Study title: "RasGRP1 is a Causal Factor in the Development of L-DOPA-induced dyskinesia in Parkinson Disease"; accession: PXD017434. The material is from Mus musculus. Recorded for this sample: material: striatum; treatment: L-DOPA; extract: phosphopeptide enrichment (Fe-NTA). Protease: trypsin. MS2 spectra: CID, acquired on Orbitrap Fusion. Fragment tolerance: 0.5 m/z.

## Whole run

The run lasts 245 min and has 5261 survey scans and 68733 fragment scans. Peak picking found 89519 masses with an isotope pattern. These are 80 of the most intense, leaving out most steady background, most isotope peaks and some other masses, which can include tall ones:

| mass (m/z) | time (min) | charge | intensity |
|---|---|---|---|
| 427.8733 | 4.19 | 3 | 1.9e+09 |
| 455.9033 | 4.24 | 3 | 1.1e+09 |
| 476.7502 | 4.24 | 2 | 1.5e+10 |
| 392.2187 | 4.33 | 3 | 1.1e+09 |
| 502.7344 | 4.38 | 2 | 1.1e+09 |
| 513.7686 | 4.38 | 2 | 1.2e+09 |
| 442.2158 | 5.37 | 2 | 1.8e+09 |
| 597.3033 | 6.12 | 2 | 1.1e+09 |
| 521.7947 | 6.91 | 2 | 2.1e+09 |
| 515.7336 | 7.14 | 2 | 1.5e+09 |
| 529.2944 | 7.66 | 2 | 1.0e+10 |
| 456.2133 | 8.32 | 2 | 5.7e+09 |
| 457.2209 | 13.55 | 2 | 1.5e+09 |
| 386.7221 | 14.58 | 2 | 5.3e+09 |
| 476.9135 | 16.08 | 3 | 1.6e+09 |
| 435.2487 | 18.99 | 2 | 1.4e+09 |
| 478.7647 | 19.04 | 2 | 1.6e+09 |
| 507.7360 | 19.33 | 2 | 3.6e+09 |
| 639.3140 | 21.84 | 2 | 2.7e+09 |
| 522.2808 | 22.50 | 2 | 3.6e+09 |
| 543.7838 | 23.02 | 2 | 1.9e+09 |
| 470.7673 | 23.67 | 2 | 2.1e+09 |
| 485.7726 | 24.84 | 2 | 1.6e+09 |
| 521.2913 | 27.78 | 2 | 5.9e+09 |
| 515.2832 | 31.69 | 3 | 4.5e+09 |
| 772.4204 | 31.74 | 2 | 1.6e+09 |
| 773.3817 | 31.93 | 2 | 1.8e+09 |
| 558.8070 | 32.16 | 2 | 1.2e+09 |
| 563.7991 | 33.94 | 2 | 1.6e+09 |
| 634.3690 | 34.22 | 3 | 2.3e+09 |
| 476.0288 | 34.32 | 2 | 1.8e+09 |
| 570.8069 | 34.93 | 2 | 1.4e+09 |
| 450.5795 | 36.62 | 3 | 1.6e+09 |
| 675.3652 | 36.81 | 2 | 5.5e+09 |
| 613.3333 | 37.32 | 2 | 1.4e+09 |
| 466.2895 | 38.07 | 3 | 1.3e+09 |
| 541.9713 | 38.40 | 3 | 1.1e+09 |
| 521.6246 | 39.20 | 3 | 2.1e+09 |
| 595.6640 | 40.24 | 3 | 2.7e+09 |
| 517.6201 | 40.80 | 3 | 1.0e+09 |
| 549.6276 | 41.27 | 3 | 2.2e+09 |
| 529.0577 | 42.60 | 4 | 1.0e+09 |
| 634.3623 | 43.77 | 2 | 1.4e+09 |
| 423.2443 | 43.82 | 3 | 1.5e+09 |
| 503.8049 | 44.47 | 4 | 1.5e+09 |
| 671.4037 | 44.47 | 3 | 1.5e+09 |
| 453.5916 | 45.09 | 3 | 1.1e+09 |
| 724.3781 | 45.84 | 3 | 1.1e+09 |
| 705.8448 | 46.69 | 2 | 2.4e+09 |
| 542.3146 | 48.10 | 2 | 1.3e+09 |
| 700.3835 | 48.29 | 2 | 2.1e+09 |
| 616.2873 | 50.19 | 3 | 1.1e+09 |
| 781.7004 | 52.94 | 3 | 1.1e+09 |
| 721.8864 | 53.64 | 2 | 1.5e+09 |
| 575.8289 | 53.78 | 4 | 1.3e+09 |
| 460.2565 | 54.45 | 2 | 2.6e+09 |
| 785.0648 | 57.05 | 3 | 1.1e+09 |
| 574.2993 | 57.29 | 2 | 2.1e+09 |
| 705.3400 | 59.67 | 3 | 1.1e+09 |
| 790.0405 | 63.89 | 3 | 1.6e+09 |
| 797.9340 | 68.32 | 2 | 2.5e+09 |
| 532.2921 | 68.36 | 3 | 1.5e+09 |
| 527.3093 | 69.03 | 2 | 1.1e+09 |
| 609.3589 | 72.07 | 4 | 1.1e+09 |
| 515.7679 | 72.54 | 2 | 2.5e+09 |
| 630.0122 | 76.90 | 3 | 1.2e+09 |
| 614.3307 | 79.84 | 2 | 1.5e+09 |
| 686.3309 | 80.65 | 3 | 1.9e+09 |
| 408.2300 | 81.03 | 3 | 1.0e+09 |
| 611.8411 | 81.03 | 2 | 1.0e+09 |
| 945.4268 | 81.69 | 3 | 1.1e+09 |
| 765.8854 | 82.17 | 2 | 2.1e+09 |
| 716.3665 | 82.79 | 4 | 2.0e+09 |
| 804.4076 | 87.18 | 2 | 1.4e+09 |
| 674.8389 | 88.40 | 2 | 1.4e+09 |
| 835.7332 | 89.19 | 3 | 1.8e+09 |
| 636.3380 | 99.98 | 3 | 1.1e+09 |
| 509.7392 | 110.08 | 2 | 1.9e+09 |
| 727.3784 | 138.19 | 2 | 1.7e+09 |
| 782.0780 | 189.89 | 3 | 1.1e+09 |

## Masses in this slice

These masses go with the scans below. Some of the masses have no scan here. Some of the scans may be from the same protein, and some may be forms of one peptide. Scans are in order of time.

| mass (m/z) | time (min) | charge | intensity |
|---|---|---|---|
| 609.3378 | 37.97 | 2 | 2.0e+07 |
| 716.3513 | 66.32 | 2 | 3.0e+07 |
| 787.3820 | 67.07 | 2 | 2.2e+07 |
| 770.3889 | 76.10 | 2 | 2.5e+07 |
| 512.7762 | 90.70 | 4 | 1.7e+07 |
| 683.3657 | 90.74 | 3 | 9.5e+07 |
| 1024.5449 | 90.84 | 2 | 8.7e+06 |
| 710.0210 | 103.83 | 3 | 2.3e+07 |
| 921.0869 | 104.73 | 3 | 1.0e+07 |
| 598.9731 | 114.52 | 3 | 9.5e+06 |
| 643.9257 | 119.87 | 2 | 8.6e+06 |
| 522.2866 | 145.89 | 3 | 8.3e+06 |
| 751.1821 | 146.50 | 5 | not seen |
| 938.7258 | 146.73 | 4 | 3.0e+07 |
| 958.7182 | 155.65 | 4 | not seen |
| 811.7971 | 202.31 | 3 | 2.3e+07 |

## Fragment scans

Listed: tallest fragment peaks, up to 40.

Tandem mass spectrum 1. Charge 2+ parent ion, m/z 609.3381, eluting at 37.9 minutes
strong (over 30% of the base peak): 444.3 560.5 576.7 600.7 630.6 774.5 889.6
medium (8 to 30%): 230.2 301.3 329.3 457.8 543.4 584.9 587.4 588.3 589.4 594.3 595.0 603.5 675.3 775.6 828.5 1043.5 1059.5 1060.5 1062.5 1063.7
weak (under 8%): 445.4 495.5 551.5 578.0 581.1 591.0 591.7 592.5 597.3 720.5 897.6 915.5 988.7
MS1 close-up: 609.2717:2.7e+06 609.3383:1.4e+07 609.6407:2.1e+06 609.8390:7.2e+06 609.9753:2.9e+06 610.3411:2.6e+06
Candidate peptides:
  [+229.1629]-VDVSPTSQR (0.98)
Annotation:
ion	m/z
a(1)	301.3
b(1)	329.3
b(2)	444.3
b(3)	543.4
y(5)	588.3
y(5) M+1	589.4
precursor-H2O(2+)	600.7
b(4)	630.6
y(6)	675.3
y(7)	774.5
y(7) M+1	775.6
b(6)	828.5
y(8)	889.6
b(7)-H2O	897.6
b(7)	915.5
b(8)	1043.5

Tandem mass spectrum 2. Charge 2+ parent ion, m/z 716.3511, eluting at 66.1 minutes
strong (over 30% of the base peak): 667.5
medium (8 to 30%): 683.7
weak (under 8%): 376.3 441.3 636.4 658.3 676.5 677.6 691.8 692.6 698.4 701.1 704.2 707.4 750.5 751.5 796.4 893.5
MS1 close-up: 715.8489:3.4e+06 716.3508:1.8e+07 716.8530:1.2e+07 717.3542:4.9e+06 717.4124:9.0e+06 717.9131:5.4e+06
Candidate peptides:
  [+229.1629]-AAS[+79.9663]AADMEK[+229.1629] (0.99)
Annotation:
ion	m/z
y(1)	376.3
b(3)-H3PO4	441.3
y(3)	636.4
precursor-H3PO4(2+)	667.5
b(6)-H3PO4	698.4
precursor-H2O(2+)	707.4
b(6)	796.4
y(6)	893.5

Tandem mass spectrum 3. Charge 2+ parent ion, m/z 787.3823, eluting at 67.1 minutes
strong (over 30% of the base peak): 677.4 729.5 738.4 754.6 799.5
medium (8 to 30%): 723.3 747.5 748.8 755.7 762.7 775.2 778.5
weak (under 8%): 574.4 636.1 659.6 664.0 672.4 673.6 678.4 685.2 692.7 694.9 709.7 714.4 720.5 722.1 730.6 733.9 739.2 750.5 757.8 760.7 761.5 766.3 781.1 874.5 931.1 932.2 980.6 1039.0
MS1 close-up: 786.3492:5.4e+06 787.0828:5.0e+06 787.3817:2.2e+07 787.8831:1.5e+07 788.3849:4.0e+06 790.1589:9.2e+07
Candidate peptides:
  [+229.1629]-GGYST[+79.9663]PQTLANR (0.70)
  [+229.1629]-GGYS[+79.9663]TPQTLANR (0.15)
Annotation (best match):
ion	m/z
y(5)	574.4
b(5)-H3PO4	677.4
b(5)-H3PO4 M+1	678.4
precursor-H3PO4(2+)	738.4
a(5)	747.5
b(5)	775.2
precursor-H2O(2+)	778.5
y(7)	799.5
y(8)	980.6

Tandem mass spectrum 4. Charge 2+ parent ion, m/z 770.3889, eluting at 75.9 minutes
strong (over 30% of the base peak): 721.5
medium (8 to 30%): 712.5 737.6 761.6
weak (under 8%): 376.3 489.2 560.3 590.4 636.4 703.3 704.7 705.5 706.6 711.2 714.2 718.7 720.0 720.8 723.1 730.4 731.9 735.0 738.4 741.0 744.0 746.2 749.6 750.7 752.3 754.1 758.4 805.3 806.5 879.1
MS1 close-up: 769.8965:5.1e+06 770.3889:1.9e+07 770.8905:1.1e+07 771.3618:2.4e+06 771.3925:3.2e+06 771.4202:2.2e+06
Candidate peptides:
  [+229.1629]-S[+79.9663]YSSSETLK[+229.1629] (0.50)
  [+229.1629]-SYSS[+79.9663]SETLK[+229.1629] (0.25)
  [+229.1629]-SYS[+79.9663]SSETLK[+229.1629] (0.15)
Annotation (best match):
ion	m/z
y(1)	376.3
b(4)-H3PO4	636.4
precursor-H3PO4(2+)	721.5
precursor-H2O(2+)	761.6
y(5)	806.5

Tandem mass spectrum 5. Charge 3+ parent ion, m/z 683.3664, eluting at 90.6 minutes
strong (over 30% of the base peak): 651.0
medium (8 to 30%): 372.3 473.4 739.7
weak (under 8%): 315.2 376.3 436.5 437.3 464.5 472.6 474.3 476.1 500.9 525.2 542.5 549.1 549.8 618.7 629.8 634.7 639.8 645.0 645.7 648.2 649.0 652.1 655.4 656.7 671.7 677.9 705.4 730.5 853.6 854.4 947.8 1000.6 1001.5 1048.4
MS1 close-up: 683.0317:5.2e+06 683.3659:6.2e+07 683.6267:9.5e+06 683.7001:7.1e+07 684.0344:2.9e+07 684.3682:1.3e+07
Candidate peptides:
  [+229.1629]-RLEDEQPPTLS[+79.9663]PK[+229.1629] (0.98)
Annotation:
ion	m/z
b(4)(2+)	372.3
y(2)	473.4
b(6)(2+)	500.9
y(7)(2+)	525.2
precursor-H3PO4(3+)	651.0
b(10)(2+)	705.4
b(11)-H3PO4(2+)	739.7
y(6)-H3PO4	853.6
b(6)	1000.6
b(6) M+1	1001.5

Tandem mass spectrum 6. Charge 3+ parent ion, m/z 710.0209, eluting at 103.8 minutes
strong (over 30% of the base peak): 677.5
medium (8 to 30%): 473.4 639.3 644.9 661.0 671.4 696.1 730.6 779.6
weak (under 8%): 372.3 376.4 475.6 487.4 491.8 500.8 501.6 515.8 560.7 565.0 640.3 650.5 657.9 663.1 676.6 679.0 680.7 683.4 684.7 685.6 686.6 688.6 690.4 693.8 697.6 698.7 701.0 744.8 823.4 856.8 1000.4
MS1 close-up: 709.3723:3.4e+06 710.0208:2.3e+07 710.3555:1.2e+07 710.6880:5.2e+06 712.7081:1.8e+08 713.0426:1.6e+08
Compared with scan 5, this peptide measures about 79.96 Da heavier. Recurring here: scan 5's b(4)(2+), b(6), b(6)(2+) and y(2). Moved by the same mass, divided by the ion's charge: scan 5's y(7)(2+) to 565.0.
Candidate peptides:
  [+229.1629]-RLEDEQPPT[+79.9663]LS[+79.9663]PK[+229.1629] (0.99)
Annotation:
ion	m/z
b(4)(2+)	372.3
y(1)	376.4
y(2)	473.4
b(6)(2+)	500.8
y(7)-H3PO4(2+)	515.8
y(7)(2+)	565.0
b(9)-H3PO4(2+)	639.3
precursor-H3PO4(3+)	677.5
b(9)(2+)	688.6
b(10)-H3PO4(2+)	696.1
b(10)(2+)	744.8
b(11)-H3PO4(2+)	779.6
b(6)	1000.4

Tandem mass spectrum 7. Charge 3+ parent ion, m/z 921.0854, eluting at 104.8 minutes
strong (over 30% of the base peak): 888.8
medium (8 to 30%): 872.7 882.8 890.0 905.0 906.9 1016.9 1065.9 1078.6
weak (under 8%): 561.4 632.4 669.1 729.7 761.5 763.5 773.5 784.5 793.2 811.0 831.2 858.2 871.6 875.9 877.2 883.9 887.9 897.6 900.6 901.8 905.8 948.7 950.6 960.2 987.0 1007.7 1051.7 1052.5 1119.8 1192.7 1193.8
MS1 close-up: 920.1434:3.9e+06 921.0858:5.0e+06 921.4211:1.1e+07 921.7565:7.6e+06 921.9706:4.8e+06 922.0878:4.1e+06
Candidate peptides:
  [+229.1629]-MVSSEGS[+79.9663]TESEHLEGMEAGQK[+229.1629] (0.35)
  [+229.1629]-MVS[+79.9663]SEGSTESEHLEGMEAGQK[+229.1629] (0.25)
  [+229.1629]-MVSS[+79.9663]EGSTESEHLEGMEAGQK[+229.1629] (0.20)
  [+229.1629]-MVSSEGSTES[+79.9663]EHLEGMEAGQK[+229.1629] (0.15)
Annotation (best match):
ion	m/z
y(3)	561.4
y(4)	632.4
y(11)(2+)	729.7
y(5)	761.5
b(5)	763.5
b(14)-H3PO4(2+)	858.2
y(14)(2+)	887.9
precursor-H3PO4(3+)	888.8
b(14)(2+)	906.9
b(17)-H3PO4(2+)	1016.9
b(17)(2+)	1065.9
y(8)	1078.6

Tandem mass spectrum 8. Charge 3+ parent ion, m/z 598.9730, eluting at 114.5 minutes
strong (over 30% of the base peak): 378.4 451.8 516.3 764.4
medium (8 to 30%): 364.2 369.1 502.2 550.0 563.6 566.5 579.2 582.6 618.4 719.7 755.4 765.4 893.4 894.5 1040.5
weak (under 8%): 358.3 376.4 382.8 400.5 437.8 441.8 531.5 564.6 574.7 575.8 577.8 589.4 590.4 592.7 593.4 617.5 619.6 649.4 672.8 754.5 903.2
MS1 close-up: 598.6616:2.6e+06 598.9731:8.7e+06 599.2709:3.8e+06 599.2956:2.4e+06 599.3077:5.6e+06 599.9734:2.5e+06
Candidate peptides:
  [+229.1629]-VAMSHFEPSEYIR (0.99)
Annotation:
ion	m/z
b(5)(2+)	378.4
y(6)(2+)	382.8
b(6)(2+)	451.8
b(7)(2+)	516.3
y(9)(2+)	589.4
b(4)	618.4
b(4) M+1	619.6
y(5)-H2O	649.4
b(10)(2+)	672.8
b(11)(2+)	754.5
b(5)	755.4
y(6)	764.4
y(6) M+1	765.4
y(7)	893.4
y(7) M+1	894.5
y(8)	1040.5

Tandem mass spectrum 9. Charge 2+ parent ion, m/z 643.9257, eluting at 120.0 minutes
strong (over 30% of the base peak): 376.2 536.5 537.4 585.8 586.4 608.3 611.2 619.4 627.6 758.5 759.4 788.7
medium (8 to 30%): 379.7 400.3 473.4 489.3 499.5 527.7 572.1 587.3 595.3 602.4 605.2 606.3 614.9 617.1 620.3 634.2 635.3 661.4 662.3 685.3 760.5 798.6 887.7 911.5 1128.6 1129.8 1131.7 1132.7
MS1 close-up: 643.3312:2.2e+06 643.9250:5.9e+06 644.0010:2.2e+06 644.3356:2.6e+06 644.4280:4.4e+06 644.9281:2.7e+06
Candidate peptides:
  [+229.1629]-GLVGEIIK[+229.1629] (0.70)
Annotation:
ion	m/z
y(1)	376.2
b(2)	400.3
y(2)	489.3
b(3)	499.5
y(3)	602.4
b(5)	685.3
y(5)	788.7
b(6)	798.6
y(6)	887.7
b(7)	911.5

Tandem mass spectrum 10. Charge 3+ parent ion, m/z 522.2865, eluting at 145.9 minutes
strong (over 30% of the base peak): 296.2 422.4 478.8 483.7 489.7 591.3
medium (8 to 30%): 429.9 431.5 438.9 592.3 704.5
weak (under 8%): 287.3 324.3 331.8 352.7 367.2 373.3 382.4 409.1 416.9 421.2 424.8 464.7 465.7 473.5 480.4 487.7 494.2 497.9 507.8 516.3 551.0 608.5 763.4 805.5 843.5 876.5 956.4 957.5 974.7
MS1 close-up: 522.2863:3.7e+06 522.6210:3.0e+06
Candidate peptides:
  [+229.1629]-HIS[+79.9663]LTLPATFR (0.99)
Annotation:
ion	m/z
y(5)(2+)	296.2
b(3)(2+)	324.3
b(4)-H3PO4(2+)	331.8
y(6)(2+)	352.7
b(1)	367.2
b(5)-H3PO4(2+)	382.4
b(5)-H2O(2+)	422.4
b(5)(2+)	431.5
b(6)-H3PO4(2+)	438.9
b(6)-H2O(2+)	478.8
b(2)	480.4
precursor-H3PO4(3+)	489.7
y(10)-H3PO4(2+)	551.0
y(5)	591.3
y(5) M+1	592.3
y(6)	704.5
b(5)-H3PO4	763.4
y(7)	805.5
b(5)-H2O	843.5
b(6)-H3PO4	876.5
b(6)	974.7

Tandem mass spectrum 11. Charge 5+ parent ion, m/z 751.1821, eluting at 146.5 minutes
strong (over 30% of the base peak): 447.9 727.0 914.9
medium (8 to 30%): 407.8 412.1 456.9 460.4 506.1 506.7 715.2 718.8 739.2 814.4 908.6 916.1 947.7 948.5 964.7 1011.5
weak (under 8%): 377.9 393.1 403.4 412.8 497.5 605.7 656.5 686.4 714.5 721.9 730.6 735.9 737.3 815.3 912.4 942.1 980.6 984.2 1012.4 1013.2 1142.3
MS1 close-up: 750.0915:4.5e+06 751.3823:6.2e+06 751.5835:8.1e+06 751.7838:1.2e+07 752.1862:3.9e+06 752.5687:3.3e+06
Candidate peptides:
  [+229.1629]-SPPDQSAVPNT[+79.9663]PPSTPVK[+229.1629]LEEDLPQEPTSR (0.30)
  [+229.1629]-SPPDQSAVPNTPPST[+79.9663]PVK[+229.1629]LEEDLPQEPTSR (0.20)
  [+229.1629]-SPPDQSAVPNTPPS[+79.9663]TPVK[+229.1629]LEEDLPQEPTSR (0.10)
Annotation (best match):
ion	m/z
y(7)(2+)	407.8
b(7)(2+)	456.9
y(4)	460.4
y(15)(3+)	656.5
b(5)-NH3	737.3
y(7)	814.4
y(7) M+1	815.3
b(7)	912.4
y(22)(3+) or y(23)-H3PO4(3+)	914.9
y(23)(3+)	947.7
y(15)(2+)	984.2
b(8)	1011.5
b(8) M+1	1012.4

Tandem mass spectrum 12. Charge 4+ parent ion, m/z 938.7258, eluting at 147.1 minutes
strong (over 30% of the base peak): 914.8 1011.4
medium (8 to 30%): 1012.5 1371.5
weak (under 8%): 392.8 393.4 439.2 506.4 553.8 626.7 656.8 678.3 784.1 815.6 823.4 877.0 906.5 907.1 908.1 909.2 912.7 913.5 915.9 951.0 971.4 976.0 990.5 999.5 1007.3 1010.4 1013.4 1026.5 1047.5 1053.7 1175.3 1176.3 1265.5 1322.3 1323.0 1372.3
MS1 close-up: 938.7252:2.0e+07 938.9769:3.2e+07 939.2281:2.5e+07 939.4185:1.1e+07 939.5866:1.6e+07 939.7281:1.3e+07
Candidate peptides:
  [+229.1629]-SPPDQSAVPNTPPSTPVK[+229.1629]LEEDLPQEPTS[+79.9663]R (0.35)
  [+229.1629]-SPPDQSAVPNTPPSTPVK[+229.1629]LEEDLPQEPT[+79.9663]SR (0.20)
Annotation (best match):
ion	m/z
b(8)(2+)	506.4
y(8)	1007.3
y(26)-H3PO4(3+)	1010.4
b(8)	1011.4
b(8) M+1	1012.5
y(22)(2+)	1371.5

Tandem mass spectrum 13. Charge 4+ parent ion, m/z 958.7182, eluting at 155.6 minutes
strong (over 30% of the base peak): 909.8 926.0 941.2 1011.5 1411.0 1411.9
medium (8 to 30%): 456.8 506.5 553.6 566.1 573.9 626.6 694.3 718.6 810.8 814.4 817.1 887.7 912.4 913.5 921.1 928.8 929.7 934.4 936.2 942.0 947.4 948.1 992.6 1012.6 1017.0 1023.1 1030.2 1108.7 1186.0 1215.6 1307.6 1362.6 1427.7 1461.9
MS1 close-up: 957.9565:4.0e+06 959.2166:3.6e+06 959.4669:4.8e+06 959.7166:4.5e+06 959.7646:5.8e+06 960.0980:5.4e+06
Candidate peptides:
  [+229.1629]-SPPDQSAVPNT[+79.9663]PPSTPVK[+229.1629]LEEDLPQEPTS[+79.9663]R (0.20)
  [+229.1629]-SPPDQSAVPNT[+79.9663]PPSTPVK[+229.1629]LEEDLPQEPT[+79.9663]SR (0.10)
  [+229.1629]-SPPDQSAVPNT[+79.9663]PPST[+79.9663]PVK[+229.1629]LEEDLPQEPTSR (0.05)
  [+229.1629]-SPPDQSAVPNTPPST[+79.9663]PVK[+229.1629]LEEDLPQEPTS[+79.9663]R (0.05)
Annotation (best match):
ion	m/z
b(8)(2+)	506.5
b(4) or y(10)(2+)	626.6
y(19)(3+)	810.8
b(7)	912.4
y(13)(2+)	926.0
precursor-H3PO4(4+)	934.4
y(22)(3+)	941.2
b(8)	1011.5
b(8) M+1	1012.6
b(9)	1108.7
y(22)(2+)	1411.0

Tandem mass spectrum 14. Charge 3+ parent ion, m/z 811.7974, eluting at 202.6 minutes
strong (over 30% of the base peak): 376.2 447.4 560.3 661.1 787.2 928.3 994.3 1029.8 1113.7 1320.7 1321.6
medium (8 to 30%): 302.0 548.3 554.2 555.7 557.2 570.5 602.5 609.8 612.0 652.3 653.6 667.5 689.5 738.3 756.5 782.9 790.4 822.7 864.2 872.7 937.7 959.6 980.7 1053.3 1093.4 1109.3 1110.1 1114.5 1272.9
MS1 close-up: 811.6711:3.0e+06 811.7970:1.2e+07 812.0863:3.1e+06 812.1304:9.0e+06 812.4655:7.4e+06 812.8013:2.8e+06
Candidate peptides:
  [+229.1629]-QPSITT[+79.9663]GVNIPIITELAK[+229.1629] (0.50)
  [+229.1629]-QPS[+79.9663]ITTGVNIPIITELAK[+229.1629] (0.35)
  [+229.1629]-QPSIT[+79.9663]TGVNIPIITELAK[+229.1629] (0.15)
Annotation (best match):
ion	m/z
y(1)	376.2
y(2)	447.4
b(9)-H3PO4(2+)	555.7
y(8)(2+)	557.2
y(3)	560.3
b(10)-H3PO4(2+)	612.0
b(10)(2+)	661.1
y(4)	689.5
b(5)-H2O	738.3
b(5)	756.5
y(5)	790.4
b(13)(2+)	822.7
b(14)(2+)	872.7
b(15)-H2O(2+)	928.3
b(15)(2+) or y(15)-H2O(2+)	937.7
b(17)-H3PO4(2+)	980.7
b(16)(2+) or b(7)	994.3
b(17)(2+)	1029.8
b(8)	1093.4
y(8)	1113.7
y(8) M+1	1114.5
b(10)	1320.7
b(10) M+1	1321.6

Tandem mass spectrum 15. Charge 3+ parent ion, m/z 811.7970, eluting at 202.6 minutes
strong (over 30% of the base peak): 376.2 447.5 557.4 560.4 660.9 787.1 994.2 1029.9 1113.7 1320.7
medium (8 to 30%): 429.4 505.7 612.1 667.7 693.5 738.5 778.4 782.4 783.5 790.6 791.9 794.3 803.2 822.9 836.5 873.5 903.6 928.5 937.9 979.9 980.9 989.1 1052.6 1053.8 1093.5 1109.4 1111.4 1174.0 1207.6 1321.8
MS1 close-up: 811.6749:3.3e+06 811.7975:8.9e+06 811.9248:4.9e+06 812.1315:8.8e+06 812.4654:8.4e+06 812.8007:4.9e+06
Candidate peptides:
  [+229.1629]-QPS[+79.9663]ITTGVNIPIITELAK[+229.1629] (0.75)
  [+229.1629]-QPSIT[+79.9663]TGVNIPIITELAK[+229.1629] (0.15)
  [+229.1629]-QPSITT[+79.9663]GVNIPIITELAK[+229.1629] (0.05)
Annotation (best match):
ion	m/z
y(1)	376.2
y(2)	447.5
y(8)(2+)	557.4
y(3)	560.4
b(10)-H3PO4(2+)	612.1
b(10)(2+)	660.9
b(5)-H3PO4	738.5
y(5)	790.6
b(13)(2+)	822.9
b(5)	836.5
y(6)	903.6
b(15)-H2O(2+)	928.5
b(15)(2+)	937.9
b(16)(2+)	994.2
b(17)(2+)	1029.9
b(8)	1093.5
y(8)	1113.7
b(9)	1207.6
b(10)	1320.7
b(10) M+1	1321.8

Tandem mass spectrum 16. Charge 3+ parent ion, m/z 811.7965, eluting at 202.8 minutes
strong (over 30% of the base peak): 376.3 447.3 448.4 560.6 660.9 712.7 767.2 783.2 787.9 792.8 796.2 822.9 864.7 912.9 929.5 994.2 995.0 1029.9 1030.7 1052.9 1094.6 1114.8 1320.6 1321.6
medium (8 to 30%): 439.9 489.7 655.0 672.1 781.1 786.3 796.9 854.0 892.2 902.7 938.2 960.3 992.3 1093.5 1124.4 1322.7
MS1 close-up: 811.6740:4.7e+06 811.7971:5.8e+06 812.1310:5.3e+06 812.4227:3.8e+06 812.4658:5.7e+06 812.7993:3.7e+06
Candidate peptides:
  [+229.1629]-QPS[+79.9663]ITTGVNIPIITELAK[+229.1629] (0.30)
  [+229.1629]-QPSIT[+79.9663]TGVNIPIITELAK[+229.1629] (0.25)
  [+229.1629]-QPSITT[+79.9663]GVNIPIITELAK[+229.1629] (0.20)
Annotation (best match):
ion	m/z
y(1)	376.3
y(2)	447.3
y(3)	560.6
b(10)(2+)	660.9
b(13)(2+)	822.9
b(16)(2+)	994.2
b(17)(2+)	1029.9
b(8)	1093.5
b(10)	1320.6

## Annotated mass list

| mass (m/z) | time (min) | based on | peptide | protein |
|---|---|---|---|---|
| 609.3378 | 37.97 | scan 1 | [+229.1629]-VDVSPTSQR | Aco2 |
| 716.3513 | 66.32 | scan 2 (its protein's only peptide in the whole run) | [+229.1629]-AAS[+79.9663]AADMEK[+229.1629] | Begain (rests on one peptide) |
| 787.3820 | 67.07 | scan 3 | [+229.1629]-GGYST[+79.9663]PQTLANR (site uncertain) | Kcnma1 |
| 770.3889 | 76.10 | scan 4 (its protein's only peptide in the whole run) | [+229.1629]-S[+79.9663]YSSSETLK[+229.1629] (site uncertain) | Tenm2 (or a close relative) (rests on one peptide) |
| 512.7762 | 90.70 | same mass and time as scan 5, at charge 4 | [+229.1629]-RLEDEQPPTLS[+79.9663]PK[+229.1629] | Kcnma1 |
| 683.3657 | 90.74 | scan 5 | [+229.1629]-RLEDEQPPTLS[+79.9663]PK[+229.1629] | Kcnma1 |
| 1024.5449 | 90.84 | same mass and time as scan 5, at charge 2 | [+229.1629]-RLEDEQPPTLS[+79.9663]PK[+229.1629] | Kcnma1 |
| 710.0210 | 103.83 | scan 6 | [+229.1629]-RLEDEQPPT[+79.9663]LS[+79.9663]PK[+229.1629] | Kcnma1 |
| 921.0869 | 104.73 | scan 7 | [+229.1629]-MVSSEGS[+79.9663]TESEHLEGMEAGQK[+229.1629] (site uncertain) | Ppfia2 |
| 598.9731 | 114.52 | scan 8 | [+229.1629]-VAMSHFEPSEYIR | Aco2 |
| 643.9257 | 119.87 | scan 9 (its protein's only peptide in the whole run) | [+229.1629]-GLVGEIIK[+229.1629] (uncertain) | Nme1 (or a close relative), if the peptide is right (rests on one peptide) |
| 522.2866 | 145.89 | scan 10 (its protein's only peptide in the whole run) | [+229.1629]-HIS[+79.9663]LTLPATFR | Mvb12b (rests on one peptide) |
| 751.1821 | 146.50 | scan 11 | [+229.1629]-SPPDQSAVPNT[+79.9663]PPSTPVK[+229.1629]LEEDLPQEPTSR (only a guess) | Add1, if the peptide is right |
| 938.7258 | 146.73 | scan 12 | [+229.1629]-SPPDQSAVPNTPPSTPVK[+229.1629]LEEDLPQEPTS[+79.9663]R (only a guess) | Add1, if the peptide is right |
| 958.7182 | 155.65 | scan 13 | [+229.1629]-SPPDQSAVPNT[+79.9663]PPSTPVK[+229.1629]LEEDLPQEPTS[+79.9663]R (only a guess) | Add1, if the peptide is right |
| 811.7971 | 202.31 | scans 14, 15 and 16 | [+229.1629]-QPS[+79.9663]ITTGVNIPIITELAK[+229.1629] (site uncertain) | Kcnma1 |

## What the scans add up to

- Scans 1 and 8: 2 peptides of Aconitate hydratase, mitochondrial (Aco2, Q99KI0). These scans cover residues 32-44 and 556-564 of its 780 residues.
- Scans 3, 5, 6, 14 and 15: 3 peptides of Calcium-activated potassium channel subunit alpha-1 (Kcnma1, Q08460). These scans cover residues 701-713, 936-953 and 1057-1068 of its 1209 residues. Scan 16 may belong here too.